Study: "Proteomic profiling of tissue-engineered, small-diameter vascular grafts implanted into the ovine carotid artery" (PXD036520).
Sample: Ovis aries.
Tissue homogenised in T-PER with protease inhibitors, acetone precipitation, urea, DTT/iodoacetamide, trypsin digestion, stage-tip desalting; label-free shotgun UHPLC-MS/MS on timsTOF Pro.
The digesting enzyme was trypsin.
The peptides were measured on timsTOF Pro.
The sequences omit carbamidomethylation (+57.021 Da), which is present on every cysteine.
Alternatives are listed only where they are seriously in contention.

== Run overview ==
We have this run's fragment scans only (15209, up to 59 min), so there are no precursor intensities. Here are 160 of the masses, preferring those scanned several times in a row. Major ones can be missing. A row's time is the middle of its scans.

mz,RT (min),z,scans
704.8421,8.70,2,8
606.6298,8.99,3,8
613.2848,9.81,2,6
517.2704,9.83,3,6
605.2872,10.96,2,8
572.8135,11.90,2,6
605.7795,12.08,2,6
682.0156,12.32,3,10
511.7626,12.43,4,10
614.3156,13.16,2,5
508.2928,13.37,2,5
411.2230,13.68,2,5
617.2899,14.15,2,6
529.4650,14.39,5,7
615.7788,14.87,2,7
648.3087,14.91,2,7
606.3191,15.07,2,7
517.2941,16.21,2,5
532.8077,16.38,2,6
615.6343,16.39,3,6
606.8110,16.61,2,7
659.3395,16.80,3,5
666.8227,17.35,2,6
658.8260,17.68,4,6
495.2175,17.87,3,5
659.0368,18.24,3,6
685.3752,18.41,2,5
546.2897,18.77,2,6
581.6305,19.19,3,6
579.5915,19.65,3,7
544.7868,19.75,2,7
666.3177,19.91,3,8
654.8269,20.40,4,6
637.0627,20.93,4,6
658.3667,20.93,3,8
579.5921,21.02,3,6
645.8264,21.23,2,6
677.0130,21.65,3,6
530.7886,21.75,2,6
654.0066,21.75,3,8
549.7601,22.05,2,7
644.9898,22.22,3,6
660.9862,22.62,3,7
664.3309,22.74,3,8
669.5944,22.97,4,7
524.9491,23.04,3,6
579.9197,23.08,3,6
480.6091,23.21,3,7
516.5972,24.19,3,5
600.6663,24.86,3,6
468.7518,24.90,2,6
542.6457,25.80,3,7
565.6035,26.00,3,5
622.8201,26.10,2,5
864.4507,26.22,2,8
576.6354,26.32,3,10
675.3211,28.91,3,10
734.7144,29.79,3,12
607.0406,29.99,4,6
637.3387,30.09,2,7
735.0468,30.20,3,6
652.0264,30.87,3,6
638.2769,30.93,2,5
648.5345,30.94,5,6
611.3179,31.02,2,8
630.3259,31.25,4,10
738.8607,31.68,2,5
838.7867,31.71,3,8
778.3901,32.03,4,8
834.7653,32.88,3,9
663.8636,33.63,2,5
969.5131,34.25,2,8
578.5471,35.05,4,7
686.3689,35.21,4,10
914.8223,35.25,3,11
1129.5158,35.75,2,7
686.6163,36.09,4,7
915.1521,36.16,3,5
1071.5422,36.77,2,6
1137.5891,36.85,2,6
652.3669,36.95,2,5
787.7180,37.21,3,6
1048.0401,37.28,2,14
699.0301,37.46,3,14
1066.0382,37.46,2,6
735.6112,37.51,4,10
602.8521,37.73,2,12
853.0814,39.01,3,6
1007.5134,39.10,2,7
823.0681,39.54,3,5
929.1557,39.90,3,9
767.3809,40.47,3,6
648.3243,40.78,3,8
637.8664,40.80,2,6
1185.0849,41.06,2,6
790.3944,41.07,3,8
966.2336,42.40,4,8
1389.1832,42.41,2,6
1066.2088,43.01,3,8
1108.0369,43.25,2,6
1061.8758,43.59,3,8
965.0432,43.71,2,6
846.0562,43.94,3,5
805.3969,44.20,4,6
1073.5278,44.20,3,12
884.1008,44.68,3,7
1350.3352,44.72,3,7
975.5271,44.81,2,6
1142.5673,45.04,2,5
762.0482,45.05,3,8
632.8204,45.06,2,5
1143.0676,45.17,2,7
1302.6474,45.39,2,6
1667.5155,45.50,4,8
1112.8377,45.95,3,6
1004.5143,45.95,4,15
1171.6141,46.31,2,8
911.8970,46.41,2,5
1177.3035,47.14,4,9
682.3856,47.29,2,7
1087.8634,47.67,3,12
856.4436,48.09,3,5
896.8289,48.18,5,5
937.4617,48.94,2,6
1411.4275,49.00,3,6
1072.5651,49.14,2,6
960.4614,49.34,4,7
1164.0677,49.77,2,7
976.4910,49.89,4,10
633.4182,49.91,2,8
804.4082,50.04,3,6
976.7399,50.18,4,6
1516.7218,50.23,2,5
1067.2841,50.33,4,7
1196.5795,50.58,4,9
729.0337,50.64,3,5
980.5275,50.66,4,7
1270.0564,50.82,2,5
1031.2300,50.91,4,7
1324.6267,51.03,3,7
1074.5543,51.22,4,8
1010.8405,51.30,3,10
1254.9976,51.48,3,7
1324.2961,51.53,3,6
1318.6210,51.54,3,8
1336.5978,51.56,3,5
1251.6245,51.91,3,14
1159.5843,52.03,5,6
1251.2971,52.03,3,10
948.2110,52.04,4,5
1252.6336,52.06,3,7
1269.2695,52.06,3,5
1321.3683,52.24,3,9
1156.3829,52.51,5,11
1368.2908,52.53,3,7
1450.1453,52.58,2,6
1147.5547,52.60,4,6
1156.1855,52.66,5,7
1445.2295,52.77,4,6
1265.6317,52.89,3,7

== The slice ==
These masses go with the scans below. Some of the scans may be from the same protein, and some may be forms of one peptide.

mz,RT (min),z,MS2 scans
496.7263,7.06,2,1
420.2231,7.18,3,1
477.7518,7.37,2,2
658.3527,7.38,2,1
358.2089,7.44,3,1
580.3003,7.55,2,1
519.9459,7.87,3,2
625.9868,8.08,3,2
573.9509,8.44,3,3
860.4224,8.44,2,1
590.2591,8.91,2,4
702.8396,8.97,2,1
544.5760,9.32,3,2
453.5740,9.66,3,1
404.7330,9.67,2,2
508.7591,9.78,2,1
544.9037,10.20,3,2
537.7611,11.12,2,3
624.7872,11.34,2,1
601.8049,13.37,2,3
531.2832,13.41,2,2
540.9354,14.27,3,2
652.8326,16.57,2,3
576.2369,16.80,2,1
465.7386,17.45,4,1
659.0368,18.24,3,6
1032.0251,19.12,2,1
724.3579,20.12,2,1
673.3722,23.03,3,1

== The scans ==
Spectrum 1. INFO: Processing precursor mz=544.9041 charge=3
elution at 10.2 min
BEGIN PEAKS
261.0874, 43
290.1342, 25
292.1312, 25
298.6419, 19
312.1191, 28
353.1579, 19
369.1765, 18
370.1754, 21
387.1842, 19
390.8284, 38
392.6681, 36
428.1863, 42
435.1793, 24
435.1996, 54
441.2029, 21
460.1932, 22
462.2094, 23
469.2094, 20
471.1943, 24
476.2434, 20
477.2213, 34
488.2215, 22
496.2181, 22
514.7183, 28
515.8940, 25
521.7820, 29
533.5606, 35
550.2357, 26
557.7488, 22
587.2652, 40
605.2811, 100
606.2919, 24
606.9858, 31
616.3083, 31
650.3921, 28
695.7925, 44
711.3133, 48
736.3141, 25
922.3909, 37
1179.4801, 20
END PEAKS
Explained peaks:
y4	476.2434
y5 +E	605.2811
y6 +M	736.3141
y7 +W	922.3909
y12^3+	515.8940
b3 +SHQ	353.1579
b5^2+ +KN[Deamidated]	298.6419
b6 +D	711.3133
b8^2+ +WM	514.7183
y3-H2O	387.1842
y5-H2O	587.2652
y11-H2O^2+	695.7925
b5-NH3^2+	290.1342
Proposed peptide: SHQKN[Deamidated]DWMEAEEK
Match probability: 90%
From: Caldesmon 1 (CALD1, A0AC11AMB6)

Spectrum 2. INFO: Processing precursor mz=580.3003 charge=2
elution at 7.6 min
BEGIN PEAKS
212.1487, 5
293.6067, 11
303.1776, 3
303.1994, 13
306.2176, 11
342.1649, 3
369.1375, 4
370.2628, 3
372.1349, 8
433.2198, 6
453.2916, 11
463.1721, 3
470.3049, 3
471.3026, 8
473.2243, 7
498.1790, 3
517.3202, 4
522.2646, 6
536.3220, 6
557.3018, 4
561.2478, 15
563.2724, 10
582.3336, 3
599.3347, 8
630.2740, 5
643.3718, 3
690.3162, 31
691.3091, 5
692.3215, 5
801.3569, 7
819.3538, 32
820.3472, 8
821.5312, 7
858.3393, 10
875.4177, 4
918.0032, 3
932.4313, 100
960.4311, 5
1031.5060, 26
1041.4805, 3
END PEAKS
Explained peaks:
y2 +QR	303.1776
y5 +EEE	690.3162
y6 +E	819.3538
y7 +L	932.4313
y8 +V	1031.5060
b4	470.3049
b5 +E	599.3347
y6-H2O	801.3569
Proposed peptide: KVLEEEEQR
Match probability: 99%
From: Caldesmon 1 (CALD1, A0AC11AMB6)

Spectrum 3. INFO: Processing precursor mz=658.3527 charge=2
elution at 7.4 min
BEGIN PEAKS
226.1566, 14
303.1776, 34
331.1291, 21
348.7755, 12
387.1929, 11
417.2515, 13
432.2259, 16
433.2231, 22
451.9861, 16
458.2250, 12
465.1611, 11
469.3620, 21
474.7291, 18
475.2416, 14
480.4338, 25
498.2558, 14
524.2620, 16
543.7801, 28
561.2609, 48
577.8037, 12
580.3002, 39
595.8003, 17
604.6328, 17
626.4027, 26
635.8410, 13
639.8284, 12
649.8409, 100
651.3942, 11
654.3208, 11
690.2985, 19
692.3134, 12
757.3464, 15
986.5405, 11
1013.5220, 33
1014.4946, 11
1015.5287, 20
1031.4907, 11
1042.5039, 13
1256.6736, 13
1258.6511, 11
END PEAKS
Compared with scan 2, the neutral mass is about 156.10 Da heavier. The peaks in common include scan 2's y2 and y8. Moved by the same mass: that scan's b4 to 626.4027 (b5 here).
Explained peaks:
y2 +QR	303.1776
y3 +E	432.2259
y4 +E	561.2609
y5 +E	690.2985
y8 +VLE	1031.4907
y9^2+ +K	580.3002
b5	626.4027
b8 +EEE	1013.5220
b8-H2O^2+	498.2558
precursor-NH3^2+	649.8409
Proposed peptide: RKVLEEEEQR
Match probability: 99%
From: Caldesmon 1 (CALD1, A0AC11AMB6)

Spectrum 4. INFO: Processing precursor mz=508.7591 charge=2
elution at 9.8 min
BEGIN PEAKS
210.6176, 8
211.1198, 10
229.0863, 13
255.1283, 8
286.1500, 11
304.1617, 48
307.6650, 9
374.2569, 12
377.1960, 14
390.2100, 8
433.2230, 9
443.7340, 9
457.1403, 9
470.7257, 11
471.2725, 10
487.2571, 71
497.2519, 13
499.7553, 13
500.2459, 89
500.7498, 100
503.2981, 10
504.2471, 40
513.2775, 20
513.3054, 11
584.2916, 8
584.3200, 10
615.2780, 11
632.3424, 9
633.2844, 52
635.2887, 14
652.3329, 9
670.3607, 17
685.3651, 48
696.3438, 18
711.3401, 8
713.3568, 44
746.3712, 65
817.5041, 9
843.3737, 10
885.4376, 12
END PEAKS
Explained peaks:
y2 +ER	304.1617
y4 +AE	504.2471
y5 +E	633.2844
y6 +L	746.3712
b4	513.2775
b5 +A	584.3200
b6 +E	713.3568
y2-H2O	286.1500
y5-H2O	615.2780
y7-NH3	885.4376
a6	685.3651
precursor-H2O^2+	499.7553
precursor-NH3^2+	500.2459
precursor-NH3^2+ iso1	500.7498
Proposed peptide: [Carbamyl]-ARLEAEER
Match probability: 90%
From: Caldesmon 1 (CALD1, A0AC11AMB6)

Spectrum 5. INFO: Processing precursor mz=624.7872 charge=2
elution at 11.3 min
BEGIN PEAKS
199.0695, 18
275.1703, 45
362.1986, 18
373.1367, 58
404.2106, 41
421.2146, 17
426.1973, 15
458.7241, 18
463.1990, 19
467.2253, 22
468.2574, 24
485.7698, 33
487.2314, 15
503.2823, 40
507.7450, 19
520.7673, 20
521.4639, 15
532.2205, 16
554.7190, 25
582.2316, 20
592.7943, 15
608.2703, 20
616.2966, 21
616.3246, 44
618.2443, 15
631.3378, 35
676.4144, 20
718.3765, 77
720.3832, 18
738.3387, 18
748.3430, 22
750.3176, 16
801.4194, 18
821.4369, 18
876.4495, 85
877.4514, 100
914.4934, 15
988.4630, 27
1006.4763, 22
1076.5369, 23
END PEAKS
Explained peaks:
y3 +AGK	275.1703
y4 +E	404.2106
y5 +V	503.2823
y6 +Q	631.3378
y7 +S	718.3765
y9 +GT	876.4495
y11 +AE	1076.5369
b3 +[Carbamyl]-EAE	373.1367
b6 +GTS	618.2443
y8-H2O	801.4194
y10-NH3	988.4630
Proposed peptide: [Carbamyl]-EAEGTSQVEAGK
Match probability: 90%
From: Caldesmon 1 (CALD1, A0AC11AMB6)

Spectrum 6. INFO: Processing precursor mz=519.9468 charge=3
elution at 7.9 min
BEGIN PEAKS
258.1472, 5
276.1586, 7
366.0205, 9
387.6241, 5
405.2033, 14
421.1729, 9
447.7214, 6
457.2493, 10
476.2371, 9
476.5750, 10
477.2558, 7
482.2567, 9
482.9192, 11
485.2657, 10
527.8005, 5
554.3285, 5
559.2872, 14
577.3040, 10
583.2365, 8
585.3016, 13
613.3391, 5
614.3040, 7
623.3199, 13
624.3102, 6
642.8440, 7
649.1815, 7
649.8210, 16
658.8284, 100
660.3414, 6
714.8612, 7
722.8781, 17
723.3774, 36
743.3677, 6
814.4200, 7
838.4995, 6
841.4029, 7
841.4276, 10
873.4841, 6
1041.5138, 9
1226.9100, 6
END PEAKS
Explained peaks:
y2 +EK	276.1586
y3 +E	405.2033
y4 +A	476.2371
y7 +RQI	873.4841
y10^2+ +EQD	623.3199
y11^2+ +A	658.8284
y12^2+ +K	722.8781
y12^3+	482.2567
b8^2+	485.2657
y2-H2O	258.1472
y10-H2O^2+	614.3040
y11-H2O^2+	649.8210
Proposed peptide: IKAEQDRQIAEEK
Match probability: 99%
From: Caldesmon 1 (CALD1, A0AC11AMB6)

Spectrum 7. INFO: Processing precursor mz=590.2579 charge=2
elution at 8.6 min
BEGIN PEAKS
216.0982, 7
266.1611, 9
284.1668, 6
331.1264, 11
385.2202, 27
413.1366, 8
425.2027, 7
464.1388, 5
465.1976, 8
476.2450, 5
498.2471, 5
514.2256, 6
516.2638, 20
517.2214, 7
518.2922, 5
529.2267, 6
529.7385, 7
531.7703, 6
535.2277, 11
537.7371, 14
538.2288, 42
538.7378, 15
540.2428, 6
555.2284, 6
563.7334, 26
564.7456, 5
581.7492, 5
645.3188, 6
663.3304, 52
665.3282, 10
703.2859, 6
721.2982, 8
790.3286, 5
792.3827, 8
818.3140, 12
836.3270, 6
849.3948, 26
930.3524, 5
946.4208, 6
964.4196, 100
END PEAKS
Explained peaks:
y3 +THK	385.2202
y4 +M	516.2638
y5 +F	663.3304
y6 +E	792.3827
y7 +G	849.3948
y7^2+	425.2027
y8 +N[Deamidated]	964.4196
b2 +SQ	216.0982
b3 +N[Deamidated]	331.1264
y2-H2O	266.1611
y4-H2O	498.2471
y5-H2O	645.3188
y8-H2O	946.4208
y9-H2O^2+	537.7371
y9-NH3^2+	538.2288
precursor-NH3^2+	581.7492
int(FMTH)	517.2214
Proposed peptide: SQN[Deamidated]GEFMTHK
Match probability: 99%
From: Caldesmon 1 (CALD1, A0AC11AMB6)

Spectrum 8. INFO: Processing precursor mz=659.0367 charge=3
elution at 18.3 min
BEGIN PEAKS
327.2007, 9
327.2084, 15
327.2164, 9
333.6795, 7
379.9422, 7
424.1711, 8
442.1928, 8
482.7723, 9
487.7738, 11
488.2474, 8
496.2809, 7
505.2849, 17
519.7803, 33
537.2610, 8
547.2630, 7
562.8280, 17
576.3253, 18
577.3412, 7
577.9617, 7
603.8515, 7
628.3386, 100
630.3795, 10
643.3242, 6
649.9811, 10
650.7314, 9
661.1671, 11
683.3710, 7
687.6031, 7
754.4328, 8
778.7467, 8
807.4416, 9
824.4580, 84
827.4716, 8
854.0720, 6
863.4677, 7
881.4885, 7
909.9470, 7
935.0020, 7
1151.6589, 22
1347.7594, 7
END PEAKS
Explained peaks:
y6	628.3386
y8 +PV	824.4580
b11^2+	519.7803
b12^2+ +L	576.3253
b14 +PV	1347.7594
int(KPT)	327.2007
int(PAASD)	442.1928
Proposed peptide: AAKPTKPAASDLPVPAEGVR
Match probability: 60%
Other contenders: another sequence or form [40%]
From: Caldesmon 1 (CALD1, A0AC11AMB6), if the peptide is right

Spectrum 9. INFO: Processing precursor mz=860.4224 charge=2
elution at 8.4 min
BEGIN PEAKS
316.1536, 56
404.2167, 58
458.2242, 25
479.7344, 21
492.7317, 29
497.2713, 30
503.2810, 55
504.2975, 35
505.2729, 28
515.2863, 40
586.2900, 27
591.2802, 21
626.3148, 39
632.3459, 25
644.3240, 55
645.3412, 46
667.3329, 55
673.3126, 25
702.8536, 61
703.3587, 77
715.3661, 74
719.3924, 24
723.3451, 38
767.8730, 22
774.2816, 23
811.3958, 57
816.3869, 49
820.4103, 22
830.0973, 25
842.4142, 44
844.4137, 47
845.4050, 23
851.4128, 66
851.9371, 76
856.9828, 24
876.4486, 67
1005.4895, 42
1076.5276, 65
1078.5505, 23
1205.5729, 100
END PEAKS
Compared with scan 5, the neutral mass is about 471.27 Da heavier. Recurring here: scan 5's y4, y5, y9 and y11. Moved by the same mass: scan 5's b3 to 844.4137 (b8 here).
Explained peaks:
y4	404.2167
y5 +V	503.2810
y9	876.4486
y10 +E	1005.4895
y11 +A	1076.5276
y12 +E	1205.5729
y13^2+ +K	667.3329
y14^2+ +A	702.8536
b3 +VSE	316.1536
b5 +AK	515.2863
b6 +E	644.3240
b7 +A	715.3661
b8 +E	844.4137
b14^2+	723.3451
b5-H2O	497.2713
b6-H2O	626.3148
b10-H2O^2+	492.7317
precursor-H2O^2+	851.4128
int(EAKE)	458.2242
y14^2+ iso1	703.3587
Proposed peptide: VSEAKEAEGTSQVEAGK
Match probability: 99%
From: Caldesmon 1 (CALD1, A0AC11AMB6)

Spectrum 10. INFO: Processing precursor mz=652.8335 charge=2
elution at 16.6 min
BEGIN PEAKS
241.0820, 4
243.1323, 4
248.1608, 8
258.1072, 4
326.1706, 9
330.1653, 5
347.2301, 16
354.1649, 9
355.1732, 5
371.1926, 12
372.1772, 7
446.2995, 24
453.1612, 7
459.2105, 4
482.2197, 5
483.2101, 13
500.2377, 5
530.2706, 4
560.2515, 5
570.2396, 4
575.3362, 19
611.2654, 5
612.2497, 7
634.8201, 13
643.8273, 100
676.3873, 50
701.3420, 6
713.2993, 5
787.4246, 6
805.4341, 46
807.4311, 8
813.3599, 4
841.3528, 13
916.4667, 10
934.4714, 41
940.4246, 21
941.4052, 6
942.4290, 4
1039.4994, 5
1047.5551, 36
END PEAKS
Explained peaks:
y2 +TK	248.1608
y3 +V	347.2301
y4 +V	446.2995
y5 +E	575.3362
y6 +T	676.3873
y7 +E	805.4341
y8 +E	934.4714
y9 +L	1047.5551
b2 +QE	258.1072
b3 +L	371.1926
b4 +E	500.2377
y7-H2O	787.4246
y8-H2O	916.4667
b2-NH3	241.0820
b3-NH3	354.1649
b4-H2O	482.2197
b4-NH3	483.2101
b5-H2O	611.2654
b5-NH3	612.2497
b6-NH3	713.2993
b7-H2O	841.3528
b8-H2O	940.4246
b8-NH3	941.4052
b9-H2O	1039.4994
precursor-H2O^2+	643.8273
int(EL)	243.1323
int(TEV)	330.1653
int(ELE)	372.1772
int(ETEV)	459.2105
Proposed peptide: QELEETEVVTK
Match probability: 99%
From: Caldesmon 1 (CALD1, A0AC11AMB6)

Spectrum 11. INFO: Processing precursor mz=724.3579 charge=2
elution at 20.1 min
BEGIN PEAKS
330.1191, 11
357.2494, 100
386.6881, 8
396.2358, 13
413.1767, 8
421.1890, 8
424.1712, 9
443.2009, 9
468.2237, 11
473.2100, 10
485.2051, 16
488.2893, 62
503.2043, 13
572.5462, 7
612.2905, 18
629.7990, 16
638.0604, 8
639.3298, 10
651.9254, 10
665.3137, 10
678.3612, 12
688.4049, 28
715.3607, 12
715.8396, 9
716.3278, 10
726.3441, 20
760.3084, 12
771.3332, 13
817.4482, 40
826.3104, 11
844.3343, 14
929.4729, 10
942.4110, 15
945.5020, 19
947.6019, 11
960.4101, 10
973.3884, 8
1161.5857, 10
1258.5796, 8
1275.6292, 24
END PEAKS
Explained peaks:
y3 +PLK	357.2494
y4 +M	488.2893
y6 +TV	688.4049
y7 +E	817.4482
y8 +Q	945.5020
y11 +DSQ	1275.6292
b5	503.2043
b7 +QE	760.3084
y11-NH3^2+	629.7990
y12-NH3^2+	665.3137
b8-NH3	844.3343
b9-H2O	942.4110
precursor-NH3^2+	715.8396
Proposed peptide: TADSQQETVMPLK
Match probability: 99%
From: Caldesmon 1 (CALD1, A0AC11AMB6)

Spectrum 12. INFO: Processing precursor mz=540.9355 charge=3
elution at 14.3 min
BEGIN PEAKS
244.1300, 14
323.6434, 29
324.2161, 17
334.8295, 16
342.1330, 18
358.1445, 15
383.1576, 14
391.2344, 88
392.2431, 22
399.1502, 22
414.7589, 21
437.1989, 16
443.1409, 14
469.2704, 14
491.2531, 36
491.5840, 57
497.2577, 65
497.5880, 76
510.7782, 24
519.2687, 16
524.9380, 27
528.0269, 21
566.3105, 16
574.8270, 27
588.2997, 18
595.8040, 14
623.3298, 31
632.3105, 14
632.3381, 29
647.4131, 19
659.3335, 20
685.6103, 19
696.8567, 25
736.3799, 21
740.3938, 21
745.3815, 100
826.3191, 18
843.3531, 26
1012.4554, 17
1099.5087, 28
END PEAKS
Explained peaks:
y3 +PFK	391.2344
y5^2+ +KK	324.2161
y10^2+	574.8270
y11^2+ +D	632.3381
y12^2+ +E	696.8567
y13^2+ +P	745.3815
y13^3+	497.2577
b3 +MPE	358.1445
y10-NH3^2+	566.3105
y11-H2O^2+	623.3298
y13-H2O^2+	736.3799
int(PED)	342.1330
int(PEDG)	399.1502
y13^3+ iso1	497.5880
Proposed peptide: MPEDGLSEDKKPFK
Match probability: 90%
From: Caldesmon 1 (CALD1, A0AC11AMB6)

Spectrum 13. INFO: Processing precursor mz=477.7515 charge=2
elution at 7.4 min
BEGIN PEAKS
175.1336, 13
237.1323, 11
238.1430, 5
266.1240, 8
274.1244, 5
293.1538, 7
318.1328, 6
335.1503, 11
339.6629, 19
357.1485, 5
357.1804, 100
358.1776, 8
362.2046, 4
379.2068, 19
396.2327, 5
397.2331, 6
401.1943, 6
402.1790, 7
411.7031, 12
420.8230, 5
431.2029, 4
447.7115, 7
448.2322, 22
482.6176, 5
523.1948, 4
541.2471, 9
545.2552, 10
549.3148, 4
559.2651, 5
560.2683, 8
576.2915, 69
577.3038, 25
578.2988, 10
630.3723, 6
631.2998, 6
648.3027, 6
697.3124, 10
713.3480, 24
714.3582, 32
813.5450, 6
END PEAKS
Explained peaks:
y2 +CR	335.1503
y3 +L	448.2322
y4 +Q	576.2915
y5 +H	713.3480
y5^2+	357.1804
b4	379.2068
y3-NH3	431.2029
y4-NH3	559.2651
int(VH)	237.1323
int(HQ)	266.1240
int(QLC)	402.1790
Proposed peptide: AAVHQLCR
Match probability: 98%
From: Dihydropteridine reductase (JEQ12_017638, A0A836D0Z4)

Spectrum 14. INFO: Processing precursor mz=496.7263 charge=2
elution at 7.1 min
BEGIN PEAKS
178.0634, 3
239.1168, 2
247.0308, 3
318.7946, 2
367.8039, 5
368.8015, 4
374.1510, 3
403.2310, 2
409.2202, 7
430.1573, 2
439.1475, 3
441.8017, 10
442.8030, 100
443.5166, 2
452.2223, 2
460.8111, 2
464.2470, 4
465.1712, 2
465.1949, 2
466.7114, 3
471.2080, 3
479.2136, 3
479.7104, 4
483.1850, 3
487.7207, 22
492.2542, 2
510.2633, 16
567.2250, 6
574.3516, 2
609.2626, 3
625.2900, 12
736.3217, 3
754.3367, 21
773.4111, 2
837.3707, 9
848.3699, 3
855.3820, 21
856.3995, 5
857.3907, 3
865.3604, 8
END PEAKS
Explained peaks:
y3 +FSR	409.2202
y4 +T	510.2633
y5 +N[Deamidated]	625.2900
y6 +E	754.3367
y7 +T	855.3820
b2 +HT	239.1168
b4 +EN[Deamidated]	483.1850
y4-H2O	492.2542
y6-H2O	736.3217
y7-H2O	837.3707
b4-H2O	465.1712
precursor-H2O^2+	487.7207
Proposed peptide: HTEN[Deamidated]TFSR
Match probability: 99%
From: Caldesmon 1 (CALD1, A0AC11AMB6)

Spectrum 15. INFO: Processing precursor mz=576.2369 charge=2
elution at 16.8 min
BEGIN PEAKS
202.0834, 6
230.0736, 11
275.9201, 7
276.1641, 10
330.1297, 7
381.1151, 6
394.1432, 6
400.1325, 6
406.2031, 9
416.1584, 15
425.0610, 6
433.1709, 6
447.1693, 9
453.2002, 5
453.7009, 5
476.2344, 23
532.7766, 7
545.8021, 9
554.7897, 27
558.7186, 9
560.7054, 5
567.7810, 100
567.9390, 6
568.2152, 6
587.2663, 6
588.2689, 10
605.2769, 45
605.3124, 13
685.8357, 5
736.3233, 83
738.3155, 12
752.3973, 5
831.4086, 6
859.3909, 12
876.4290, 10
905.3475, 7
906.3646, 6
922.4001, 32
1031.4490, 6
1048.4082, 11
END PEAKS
Relative to scan 1, the neutral mass is about 481.23 Da lighter. Recurring here: that scan's y4, y5, y6 and y7.
Explained peaks:
y4	476.2344
y5 +E	605.2769
y6 +M	736.3233
y7 +W	922.4001
b2 +ND	230.0736
b3 +W	416.1584
y5-H2O	587.2663
a2	202.0834
int(EAE)	330.1297
int(WME)	447.1693
Proposed peptide: NDWMEAEEK
Match probability: 99%
From: Caldesmon 1 (CALD1, A0AC11AMB6)

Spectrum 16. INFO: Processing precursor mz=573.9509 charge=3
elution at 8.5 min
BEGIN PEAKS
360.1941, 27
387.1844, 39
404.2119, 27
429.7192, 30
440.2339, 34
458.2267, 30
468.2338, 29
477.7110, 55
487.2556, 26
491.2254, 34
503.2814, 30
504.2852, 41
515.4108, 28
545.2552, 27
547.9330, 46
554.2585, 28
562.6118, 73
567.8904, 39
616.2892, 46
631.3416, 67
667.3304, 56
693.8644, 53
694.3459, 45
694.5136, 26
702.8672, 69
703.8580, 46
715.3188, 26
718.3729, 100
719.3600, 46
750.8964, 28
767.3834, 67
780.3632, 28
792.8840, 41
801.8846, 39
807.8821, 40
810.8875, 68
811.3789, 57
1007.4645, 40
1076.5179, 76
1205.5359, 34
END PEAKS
The same neutral mass as scan 9, in a different charge state and at about the same time. Recurring here: that scan's y4, y5, y11 and y13^2+.
Explained peaks:
y4	404.2119
y5 +V	503.2814
y6 +Q	631.3416
y7 +S	718.3729
y11	1076.5179
y13^2+ +KE	667.3304
y16^2+ +SEA	810.8875
b4	387.1844
b11^2+	545.2552
y9-H2O^2+	429.7192
y14-NH3^2+	694.3459
y16-H2O^2+	801.8846
int(EAKE)	458.2267
Proposed peptide: VSEAKEAEGTSQVEAGK
Match probability: 99%
From: Caldesmon 1 (CALD1, A0AC11AMB6)

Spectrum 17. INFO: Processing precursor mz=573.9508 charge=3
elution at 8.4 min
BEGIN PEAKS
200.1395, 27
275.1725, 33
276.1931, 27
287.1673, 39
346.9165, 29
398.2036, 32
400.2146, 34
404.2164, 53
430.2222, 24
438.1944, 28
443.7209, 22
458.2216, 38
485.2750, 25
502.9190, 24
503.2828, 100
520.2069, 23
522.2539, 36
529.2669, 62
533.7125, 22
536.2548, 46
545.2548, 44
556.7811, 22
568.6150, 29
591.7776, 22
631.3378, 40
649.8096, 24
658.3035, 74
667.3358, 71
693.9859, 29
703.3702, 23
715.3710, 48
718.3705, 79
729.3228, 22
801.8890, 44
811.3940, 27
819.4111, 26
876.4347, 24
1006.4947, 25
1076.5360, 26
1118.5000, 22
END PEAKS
Same precursor as scan 16 and at about the same time. Shared peaks include that scan's b11^2+, y4, y5, y6, y7, y11 and y13^2+.
Explained peaks:
y3 +AGK	275.1725
y4 +E	404.2164
y5 +V	503.2828
y6 +Q	631.3378
y7 +S	718.3705
y8 +T	819.4111
y9 +G	876.4347
y11 +AE	1076.5360
y13^2+ +KE	667.3358
b7	715.3710
b11^2+	545.2548
y5-H2O	485.2750
y16-H2O^2+	801.8890
b11-H2O^2+	536.2548
b13-H2O^2+	649.8096
int(AK)	200.1395
int(EAKE)	458.2216
Proposed peptide: VSEAKEAEGTSQVEAGK
Match probability: 99%
From: Caldesmon 1 (CALD1, A0AC11AMB6)

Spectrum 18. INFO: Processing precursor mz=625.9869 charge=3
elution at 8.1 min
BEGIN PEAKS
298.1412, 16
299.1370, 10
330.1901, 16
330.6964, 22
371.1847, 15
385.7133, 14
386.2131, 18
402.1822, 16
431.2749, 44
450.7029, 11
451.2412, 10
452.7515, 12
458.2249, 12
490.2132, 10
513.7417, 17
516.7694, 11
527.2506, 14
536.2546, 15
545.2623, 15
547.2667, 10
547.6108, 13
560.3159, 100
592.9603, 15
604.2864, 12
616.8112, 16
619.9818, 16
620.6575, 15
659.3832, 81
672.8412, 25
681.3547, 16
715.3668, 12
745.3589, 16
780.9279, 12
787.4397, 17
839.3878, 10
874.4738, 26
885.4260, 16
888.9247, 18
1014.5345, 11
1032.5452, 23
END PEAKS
Compared with scan 16, the neutral mass is about 156.11 Da heavier. The peaks in common include that scan's b11^2+. Moved by the same mass, divided by the ion's charge: scan 16's y4 to 560.3159 (y5 here), y5 to 659.3832 (y6 here), y6 to 787.4397 (y7 here), y7 to 874.4738 (y8 here), y16^2+ to 888.9247 (y17^2+ here).
Explained peaks:
y4	431.2749
y5 +E	560.3159
y6 +V	659.3832
y6^2+	330.1901
y7 +Q	787.4397
y8 +S	874.4738
y10 +GT	1032.5452
y10^2+	516.7694
y12^2+ +AE	616.8112
y17^2+	888.9247
y17^3+	592.9603
b7	715.3668
b11^2+	545.2623
y7-NH3^2+	385.7133
y10-H2O	1014.5345
b3-H2O	298.1412
b11-H2O^2+	536.2546
precursor-H2O^3+	619.9818
int(EAKE)	458.2249
Proposed peptide: VSEAKEAEGTSQVEAGKR
Match probability: 99%
From: Caldesmon 1 (CALD1, A0AC11AMB6)

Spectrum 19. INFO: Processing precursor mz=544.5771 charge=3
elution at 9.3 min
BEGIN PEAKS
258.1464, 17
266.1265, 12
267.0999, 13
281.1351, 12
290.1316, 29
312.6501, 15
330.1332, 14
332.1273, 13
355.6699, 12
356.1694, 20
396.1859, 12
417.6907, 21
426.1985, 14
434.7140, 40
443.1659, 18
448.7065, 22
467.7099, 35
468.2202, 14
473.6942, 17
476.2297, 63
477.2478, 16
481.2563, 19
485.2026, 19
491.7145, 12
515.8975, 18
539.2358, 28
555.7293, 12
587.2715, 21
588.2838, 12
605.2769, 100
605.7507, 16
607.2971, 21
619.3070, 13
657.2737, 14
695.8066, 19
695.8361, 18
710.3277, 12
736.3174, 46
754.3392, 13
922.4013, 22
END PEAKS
Against scan 1, the neutral mass is about 0.98 Da lighter. Recurring here: that scan's y5, y6 and y7. Shifted by that mass: scan 1's b6 to 710.3277.
Explained peaks:
y4	476.2297
y5 +E	605.2769
y6 +M	736.3174
y7 +W	922.4013
b4	481.2563
b6 +ND	710.3277
b6^2+	355.6699
b7^2+ +W	448.7065
y2-H2O	258.1464
y5-H2O	587.2715
y11-NH3^2+	695.8066
b10-NH3^2+	605.7507
int(HQ)	266.1265
int(EAE)	330.1332
int(MEA)	332.1273
Proposed peptide: SHQKNDWMEAEEK
Match probability: 90%
From: Caldesmon 1 (CALD1, A0AC11AMB6)

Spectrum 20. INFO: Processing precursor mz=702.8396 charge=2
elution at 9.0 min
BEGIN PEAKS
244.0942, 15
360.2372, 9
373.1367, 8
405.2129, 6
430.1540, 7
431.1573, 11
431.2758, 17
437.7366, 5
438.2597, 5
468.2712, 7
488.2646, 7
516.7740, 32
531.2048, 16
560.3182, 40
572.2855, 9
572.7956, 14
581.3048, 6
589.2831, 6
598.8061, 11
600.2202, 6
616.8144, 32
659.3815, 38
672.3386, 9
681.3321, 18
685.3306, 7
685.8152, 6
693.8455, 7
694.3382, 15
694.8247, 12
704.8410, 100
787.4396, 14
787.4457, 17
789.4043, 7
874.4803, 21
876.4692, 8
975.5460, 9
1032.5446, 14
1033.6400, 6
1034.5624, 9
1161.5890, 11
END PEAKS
Against scan 5, this peptide measures about 156.10 Da heavier. Recurring here: that scan's b3. Moved by the same mass: scan 5's y3 to 431.2758 (y4 here), y4 to 560.3182 (y5 here), y5 to 659.3815 (y6 here), y6 to 787.4396 (y7 here), y7 to 874.4803 (y8 here).
Explained peaks:
y3 +GKR	360.2372
y4 +A	431.2758
y5 +E	560.3182
y6 +V	659.3815
y7 +Q	787.4396
y8 +S	874.4803
y8^2+	437.7366
y9^2+ +T	488.2646
y10 +G	1032.5446
y10^2+	516.7740
y11 +E	1161.5890
y11^2+	581.3048
y12^2+ +A	616.8144
b2 +[Carbamyl]-EA	244.0942
b3 +E	373.1367
b4 +G	430.1540
b5 +T	531.2048
y11-H2O^2+	572.2855
b6-H2O	600.2202
precursor-H2O^2+	693.8455
precursor-NH3^2+	694.3382
Proposed peptide: [Carbamyl]-EAEGTSQVEAGKR
Match probability: 90%
From: Caldesmon 1 (CALD1, A0AC11AMB6)

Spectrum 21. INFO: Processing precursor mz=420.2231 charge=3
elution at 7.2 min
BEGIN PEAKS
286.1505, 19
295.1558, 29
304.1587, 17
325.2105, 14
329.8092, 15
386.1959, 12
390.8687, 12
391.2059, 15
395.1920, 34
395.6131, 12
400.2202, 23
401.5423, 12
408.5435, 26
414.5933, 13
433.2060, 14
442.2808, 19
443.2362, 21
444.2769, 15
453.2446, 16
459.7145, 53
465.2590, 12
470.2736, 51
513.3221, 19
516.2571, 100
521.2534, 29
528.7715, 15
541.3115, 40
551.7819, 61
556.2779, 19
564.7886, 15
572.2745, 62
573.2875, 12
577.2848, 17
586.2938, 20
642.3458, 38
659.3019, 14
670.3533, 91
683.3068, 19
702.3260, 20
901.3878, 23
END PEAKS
Explained peaks:
y2 +ER	304.1587
y4^2+ +ER	295.1558
y6^2+ +AE	395.1920
y7^2+ +E	459.7145
y8^2+ +L	516.2571
b4	470.2736
b5 +A	541.3115
b6 +E	670.3533
y2-H2O	286.1505
y3-NH3	443.2362
y4-NH3	572.2745
y6-H2O^2+	386.1959
y7-NH3	901.3878
b4-NH3	453.2446
Proposed peptide: ARLEAEERER
Match probability: 98%
From: Caldesmon 1 (CALD1, A0AC11AMB6)

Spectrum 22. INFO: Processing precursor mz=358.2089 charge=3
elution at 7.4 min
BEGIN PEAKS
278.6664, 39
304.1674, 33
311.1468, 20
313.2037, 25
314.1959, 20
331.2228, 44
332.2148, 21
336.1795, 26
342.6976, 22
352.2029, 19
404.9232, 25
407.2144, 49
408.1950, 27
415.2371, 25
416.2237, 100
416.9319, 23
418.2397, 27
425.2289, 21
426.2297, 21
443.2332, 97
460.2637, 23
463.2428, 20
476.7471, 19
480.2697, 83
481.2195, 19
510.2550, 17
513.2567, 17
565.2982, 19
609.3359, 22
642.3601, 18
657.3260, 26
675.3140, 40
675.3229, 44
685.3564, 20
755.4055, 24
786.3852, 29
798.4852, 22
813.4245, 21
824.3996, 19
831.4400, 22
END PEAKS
Explained peaks:
y2 +RR	331.2228
y3 +E	460.2637
y6 +EEI	831.4400
y6^2+	416.2237
y7^2+ +K	480.2697
y2-NH3	314.1959
y4-NH3^2+	278.6664
y5-H2O^2+	342.6976
y6-H2O	813.4245
y6-H2O^2+	407.2144
Proposed peptide: LKEEIERR
Match probability: 95%
From: Caldesmon 1 (CALD1, A0AC11AMB6)

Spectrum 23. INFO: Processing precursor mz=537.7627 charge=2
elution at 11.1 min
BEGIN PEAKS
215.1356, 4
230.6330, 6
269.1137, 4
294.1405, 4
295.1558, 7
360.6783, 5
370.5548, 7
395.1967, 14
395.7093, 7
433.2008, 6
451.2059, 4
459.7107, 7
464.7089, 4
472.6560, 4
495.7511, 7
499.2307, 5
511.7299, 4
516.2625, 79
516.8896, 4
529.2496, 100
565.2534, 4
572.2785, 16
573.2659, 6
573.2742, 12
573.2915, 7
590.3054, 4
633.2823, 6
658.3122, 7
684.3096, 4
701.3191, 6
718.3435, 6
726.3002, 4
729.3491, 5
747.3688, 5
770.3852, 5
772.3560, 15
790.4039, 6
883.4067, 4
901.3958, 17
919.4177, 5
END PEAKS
Against scan 21, this peptide measures about 184.14 Da lighter. The peaks in common include that scan's y4^2+, y6^2+ and y7^2+.
Explained peaks:
y4^2+	295.1558
y5 +E	718.3435
y6^2+ +A	395.1967
y7^2+ +E	459.7107
y4-NH3	572.2785
y5-NH3	701.3191
y6-NH3	772.3560
y7-NH3	901.3958
y7-NH3^2+	451.2059
precursor-NH3^2+	529.2496
Proposed peptide: [Carbamyl]-LEAEERER
Match probability: 85%
Other contenders: another sequence or form [15%]
From: Caldesmon 1 (CALD1, A0AC11AMB6)

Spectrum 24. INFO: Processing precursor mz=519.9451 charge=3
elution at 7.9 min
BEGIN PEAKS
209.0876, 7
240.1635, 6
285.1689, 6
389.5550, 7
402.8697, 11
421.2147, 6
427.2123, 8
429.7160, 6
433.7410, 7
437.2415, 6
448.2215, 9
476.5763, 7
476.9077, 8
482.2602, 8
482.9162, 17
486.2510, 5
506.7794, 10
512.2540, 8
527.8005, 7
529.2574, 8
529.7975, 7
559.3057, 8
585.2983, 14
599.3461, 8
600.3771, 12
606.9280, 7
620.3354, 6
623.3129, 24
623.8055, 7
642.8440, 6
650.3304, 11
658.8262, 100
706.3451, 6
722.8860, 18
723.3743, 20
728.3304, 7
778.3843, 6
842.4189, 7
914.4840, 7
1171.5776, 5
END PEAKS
Same precursor as scan 6 and at about the same time. The peaks in common include scan 6's y10^2+, y11^2+ and y12^2+.
Explained peaks:
y7^2+	437.2415
y10^2+ +EQD	623.3129
y11^2+ +A	658.8262
y12^2+ +K	722.8860
y8-NH3^2+	486.2510
Proposed peptide: IKAEQDRQIAEEK
Match probability: 90%
From: Caldesmon 1 (CALD1, A0AC11AMB6)

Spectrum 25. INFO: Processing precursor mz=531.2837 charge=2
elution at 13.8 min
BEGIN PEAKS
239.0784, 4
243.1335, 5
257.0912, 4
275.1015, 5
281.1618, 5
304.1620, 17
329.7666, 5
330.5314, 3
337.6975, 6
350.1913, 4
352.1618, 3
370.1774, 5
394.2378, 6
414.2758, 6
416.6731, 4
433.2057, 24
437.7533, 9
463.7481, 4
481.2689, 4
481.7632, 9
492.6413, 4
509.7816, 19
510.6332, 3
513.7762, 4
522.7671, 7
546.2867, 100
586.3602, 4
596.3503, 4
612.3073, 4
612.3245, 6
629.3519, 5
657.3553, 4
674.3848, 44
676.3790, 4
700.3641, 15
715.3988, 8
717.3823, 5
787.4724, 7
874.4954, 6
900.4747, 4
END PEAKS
Explained peaks:
y2 +ER	304.1620
y3 +E	433.2057
y4 +I	546.2867
y5 +K	674.3848
y5^2+	337.6975
y6 +L	787.4724
y6^2+	394.2378
y7 +S	874.4954
y7^2+	437.7533
y8^2+ +S	481.2689
b3 +[Carbamyl]-GSS	275.1015
b6 +LKI	629.3519
y5-NH3	657.3553
b3-H2O	257.0912
b4-H2O	370.1774
b6-NH3	612.3245
precursor-NH3^2+	522.7671
int(IE)	243.1335
Proposed peptide: [Carbamyl]-GSSLKIEER
Match probability: 90%
From: Caldesmon 1 (CALD1, A0AC11AMB6)

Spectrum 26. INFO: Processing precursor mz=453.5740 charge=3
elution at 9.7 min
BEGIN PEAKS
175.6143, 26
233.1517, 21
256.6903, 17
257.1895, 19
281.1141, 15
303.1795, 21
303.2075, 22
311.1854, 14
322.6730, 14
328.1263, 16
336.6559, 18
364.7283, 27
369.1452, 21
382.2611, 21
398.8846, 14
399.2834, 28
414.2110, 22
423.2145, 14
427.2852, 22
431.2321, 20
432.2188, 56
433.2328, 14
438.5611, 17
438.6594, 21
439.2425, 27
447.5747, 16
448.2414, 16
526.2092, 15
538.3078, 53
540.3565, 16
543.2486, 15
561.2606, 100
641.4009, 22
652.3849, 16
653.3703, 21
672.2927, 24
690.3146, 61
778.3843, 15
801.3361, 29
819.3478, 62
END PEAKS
Relative to scan 3, this peptide measures about 43.01 Da heavier. Recurring here: that scan's y2, y3, y4 and y5.
Explained peaks:
y2 +QR	303.1795
y3 +E	432.2188
y4 +E	561.2606
y5 +E	690.3146
y6 +E	819.3478
b3 +[Carbamyl]-RKV	427.2852
b4 +L	540.3565
y3-H2O	414.2110
y4-H2O	543.2486
y5-H2O	672.2927
y5-H2O^2+	336.6559
y6-H2O	801.3361
b2-NH3	311.1854
b5-NH3	652.3849
a3	399.2834
precursor-H2O^3+	447.5747
Proposed peptide: [Carbamyl]-RKVLEEEEQR
Match probability: 55%
Other contenders: RK[Carbamyl]VLEEEEQR [30%]
These differ only in where the modification sits.
From: Caldesmon 1 (CALD1, A0AC11AMB6)

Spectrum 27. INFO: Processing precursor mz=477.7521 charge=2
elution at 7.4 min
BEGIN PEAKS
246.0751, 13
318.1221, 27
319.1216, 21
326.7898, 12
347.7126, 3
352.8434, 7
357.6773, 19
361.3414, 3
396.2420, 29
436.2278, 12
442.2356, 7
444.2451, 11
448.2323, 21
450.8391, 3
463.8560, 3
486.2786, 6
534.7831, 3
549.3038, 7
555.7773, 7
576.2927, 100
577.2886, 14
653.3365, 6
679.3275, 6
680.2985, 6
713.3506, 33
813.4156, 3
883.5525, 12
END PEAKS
The same precursor as scan 13 and at about the same time. Recurring here: scan 13's y3, y4 and y5.
Explained peaks:
y3 +LCR	448.2323
y4 +Q	576.2927
y5 +H	713.3506
y7^2+ +AV	442.2356
y2-NH3	318.1221
int(AVHQ)	436.2278
Proposed peptide: AAVHQLCR
Match probability: 95%
From: Dihydropteridine reductase (JEQ12_017638, A0A836D0Z4)

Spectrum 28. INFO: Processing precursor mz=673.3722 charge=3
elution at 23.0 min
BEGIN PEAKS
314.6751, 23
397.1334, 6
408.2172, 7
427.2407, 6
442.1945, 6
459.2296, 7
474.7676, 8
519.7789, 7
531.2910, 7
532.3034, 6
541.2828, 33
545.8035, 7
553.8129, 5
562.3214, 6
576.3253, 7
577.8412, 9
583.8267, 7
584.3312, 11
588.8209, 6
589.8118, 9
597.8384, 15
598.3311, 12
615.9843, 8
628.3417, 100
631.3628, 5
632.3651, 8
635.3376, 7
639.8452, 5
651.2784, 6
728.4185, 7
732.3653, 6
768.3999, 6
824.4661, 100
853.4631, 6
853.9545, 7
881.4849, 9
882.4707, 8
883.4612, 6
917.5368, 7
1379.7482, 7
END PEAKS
Explained peaks:
y5	531.2910
y6 +P	628.3417
y6^2+	314.6751
y8 +PV	824.4661
b11^2+	541.2828
b10-H2O^2+	474.7676
b12-H2O^2+	588.8209
int(PAASD)	442.1945
Proposed peptide: [Carbamyl]-AAKPTKPAASDLPVPAEGVR
Match probability: 25%
Other contenders: another sequence or form [75%]
From: Caldesmon 1 (CALD1, A0AC11AMB6), if the peptide is right

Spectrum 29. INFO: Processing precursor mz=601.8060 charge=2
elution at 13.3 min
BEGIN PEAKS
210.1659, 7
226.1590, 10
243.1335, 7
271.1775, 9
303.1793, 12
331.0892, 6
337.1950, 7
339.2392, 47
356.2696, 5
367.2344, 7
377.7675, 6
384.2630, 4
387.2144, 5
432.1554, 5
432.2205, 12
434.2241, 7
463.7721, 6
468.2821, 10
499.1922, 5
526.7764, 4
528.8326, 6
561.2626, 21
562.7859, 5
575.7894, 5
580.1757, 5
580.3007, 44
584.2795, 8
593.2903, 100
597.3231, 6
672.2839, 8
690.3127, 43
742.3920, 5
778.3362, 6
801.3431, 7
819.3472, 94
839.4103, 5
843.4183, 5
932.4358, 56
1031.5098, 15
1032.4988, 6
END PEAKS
Against scan 2, the neutral mass is about 43.01 Da heavier. The peaks in common include scan 2's y2, y5, y6, y7 and y8.
Explained peaks:
y2 +QR	303.1793
y3 +E	432.2205
y4 +E	561.2626
y5 +E	690.3127
y6 +E	819.3472
y7 +L	932.4358
y8 +V	1031.5098
b2 +K[Carbamyl]V	271.1775
b3 +L	384.2630
y5-H2O	672.2839
y6-H2O	801.3431
b3-NH3	367.2344
a3	356.2696
precursor-NH3^2+	593.2903
int(LE)	243.1335
Proposed peptide: K[Carbamyl]VLEEEEQR
Match probability: 55%
Other contenders: [Carbamyl]-KVLEEEEQR [30%]
These differ only in where the modification sits.
From: Caldesmon 1 (CALD1, A0AC11AMB6)

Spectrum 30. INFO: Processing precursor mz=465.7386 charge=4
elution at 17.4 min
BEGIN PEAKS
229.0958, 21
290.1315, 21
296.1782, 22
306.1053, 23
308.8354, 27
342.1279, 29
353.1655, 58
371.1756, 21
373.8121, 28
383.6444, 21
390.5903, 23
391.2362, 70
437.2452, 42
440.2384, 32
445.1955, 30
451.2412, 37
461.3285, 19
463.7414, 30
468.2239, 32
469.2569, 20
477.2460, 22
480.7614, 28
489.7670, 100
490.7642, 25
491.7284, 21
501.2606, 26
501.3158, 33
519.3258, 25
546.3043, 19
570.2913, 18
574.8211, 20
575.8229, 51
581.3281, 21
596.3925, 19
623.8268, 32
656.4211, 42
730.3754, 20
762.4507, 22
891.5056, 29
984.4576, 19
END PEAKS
Explained peaks:
y3 +PFK	391.2362
y4 +K	519.3258
y6 +DK	762.4507
y7 +E	891.5056
y8^2+ +S	489.7670
y9^2+ +L	546.3043
y10^2+ +G	574.8211
b3 +[Gln->pyro-Glu]-QKM	371.1756
b4 +P	468.2239
y4-H2O	501.3158
y7-H2O^2+	437.2452
y8-H2O^2+	480.7614
y11-NH3^2+	623.8268
b3-H2O	353.1655
b5-H2O^2+	290.1315
int(PED)	342.1279
int(LSED)	445.1955
Proposed peptide: [Gln->pyro-Glu]-QKMPEDGLSEDKKPFK
Match probability: 90%
From: Caldesmon 1 (CALD1, A0AC11AMB6)

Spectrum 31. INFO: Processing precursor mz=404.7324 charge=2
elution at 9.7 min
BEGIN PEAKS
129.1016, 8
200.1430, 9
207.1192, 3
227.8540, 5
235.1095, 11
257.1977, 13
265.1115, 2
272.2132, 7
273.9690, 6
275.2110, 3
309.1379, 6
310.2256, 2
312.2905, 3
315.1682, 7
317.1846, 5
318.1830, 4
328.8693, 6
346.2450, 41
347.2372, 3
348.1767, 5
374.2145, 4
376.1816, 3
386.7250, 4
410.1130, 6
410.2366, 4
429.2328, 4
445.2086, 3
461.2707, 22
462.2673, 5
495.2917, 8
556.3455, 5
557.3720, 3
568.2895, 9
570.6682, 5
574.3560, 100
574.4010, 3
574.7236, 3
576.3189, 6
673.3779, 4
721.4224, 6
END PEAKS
Explained peaks:
y2 +KK	275.2110
y3 +A	346.2450
y4 +D	461.2707
y5 +L	574.3560
y6 +F	721.4224
b2 +SF	235.1095
y1-H2O	129.1016
y2-H2O	257.1977
y5-H2O	556.3455
b4-H2O	445.2086
int(DAK)	315.1682
Proposed peptide: SFLDAKK
Match probability: 99%
From: Caldesmon 1 (CALD1, A0AC11AMB6)

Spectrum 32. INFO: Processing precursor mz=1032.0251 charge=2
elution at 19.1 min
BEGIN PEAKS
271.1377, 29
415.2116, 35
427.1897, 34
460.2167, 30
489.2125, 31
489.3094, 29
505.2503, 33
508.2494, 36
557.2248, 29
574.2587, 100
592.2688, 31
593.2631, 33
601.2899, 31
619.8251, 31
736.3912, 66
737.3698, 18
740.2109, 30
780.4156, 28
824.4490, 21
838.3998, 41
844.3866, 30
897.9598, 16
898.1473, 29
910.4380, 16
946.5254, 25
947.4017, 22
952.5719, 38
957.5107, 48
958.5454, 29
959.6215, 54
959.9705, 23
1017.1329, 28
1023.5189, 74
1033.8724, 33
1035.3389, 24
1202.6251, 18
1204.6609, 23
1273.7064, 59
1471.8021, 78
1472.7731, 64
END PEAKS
Explained peaks:
y5	489.3094
y12	1202.6251
y15 +PTA	1471.8021
y15^2+	736.3912
b3 +GNV	271.1377
b5 +FS	505.2503
b6 +S	592.2688
b17^2+	838.3998
b6-H2O	574.2587
b9-NH3	844.3866
precursor-NH3^2+	1023.5189
Proposed peptide: GNVFSSPTASGTPNKETAGLK
Match probability: 90%
From: Caldesmon 1 (CALD1, A0AC11AMB6)

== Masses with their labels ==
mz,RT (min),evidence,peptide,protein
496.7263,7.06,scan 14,HTEN[Deamidated]TFSR,CALD1
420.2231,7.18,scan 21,ARLEAEERER,CALD1
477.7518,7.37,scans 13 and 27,AAVHQLCR,Dihydropteridine reductase (A0A836D0Z4)
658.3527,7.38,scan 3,RKVLEEEEQR,CALD1
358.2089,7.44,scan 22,LKEEIERR,CALD1
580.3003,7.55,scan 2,KVLEEEEQR,CALD1
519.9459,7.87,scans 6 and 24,IKAEQDRQIAEEK,CALD1
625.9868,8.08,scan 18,VSEAKEAEGTSQVEAGKR,CALD1
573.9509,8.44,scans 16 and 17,VSEAKEAEGTSQVEAGK,CALD1
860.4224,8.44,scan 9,VSEAKEAEGTSQVEAGK,CALD1
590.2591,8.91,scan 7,SQN[Deamidated]GEFMTHK,CALD1
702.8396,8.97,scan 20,[Carbamyl]-EAEGTSQVEAGKR,CALD1
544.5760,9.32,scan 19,SHQKNDWMEAEEK,CALD1
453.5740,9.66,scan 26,[Carbamyl]-RKVLEEEEQR (site uncertain),CALD1
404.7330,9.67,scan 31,SFLDAKK,CALD1
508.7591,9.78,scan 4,[Carbamyl]-ARLEAEER,CALD1
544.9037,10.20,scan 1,SHQKN[Deamidated]DWMEAEEK,CALD1
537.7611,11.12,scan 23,[Carbamyl]-LEAEERER,CALD1
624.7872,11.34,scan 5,[Carbamyl]-EAEGTSQVEAGK,CALD1
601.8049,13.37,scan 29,K[Carbamyl]VLEEEEQR (site uncertain),CALD1
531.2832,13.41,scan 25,[Carbamyl]-GSSLKIEER,CALD1
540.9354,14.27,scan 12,MPEDGLSEDKKPFK,CALD1
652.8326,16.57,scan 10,QELEETEVVTK,CALD1
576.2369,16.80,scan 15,NDWMEAEEK,CALD1
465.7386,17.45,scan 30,[Gln->pyro-Glu]-QKMPEDGLSEDKKPFK,CALD1
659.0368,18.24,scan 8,AAKPTKPAASDLPVPAEGVR (uncertain),"CALD1, if the peptide is right"
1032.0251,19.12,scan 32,GNVFSSPTASGTPNKETAGLK,CALD1
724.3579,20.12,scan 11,TADSQQETVMPLK,CALD1
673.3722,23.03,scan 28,[Carbamyl]-AAKPTKPAASDLPVPAEGVR (only a guess),"CALD1, if the peptide is right"

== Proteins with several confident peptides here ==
- Scans 1, 2, 3, 4, 5, 6, 7, 9, 10, 11, 12, 14, 15, 16, 17, 18, 19, 20, 21, 22, 23, 24, 25, 26, 29, 30, 31 and 32: 22 peptides of Caldesmon 1 (CALD1, A0AC11AMB6). These scans cover residues 154-177, 210-222, 263-285, 472-478, 485-494, 497-504, 509-526, 567-576, 595-602, 611-626, 632-640 and 709-729 of its 783 residues. Scans 8 and 28 may belong here too.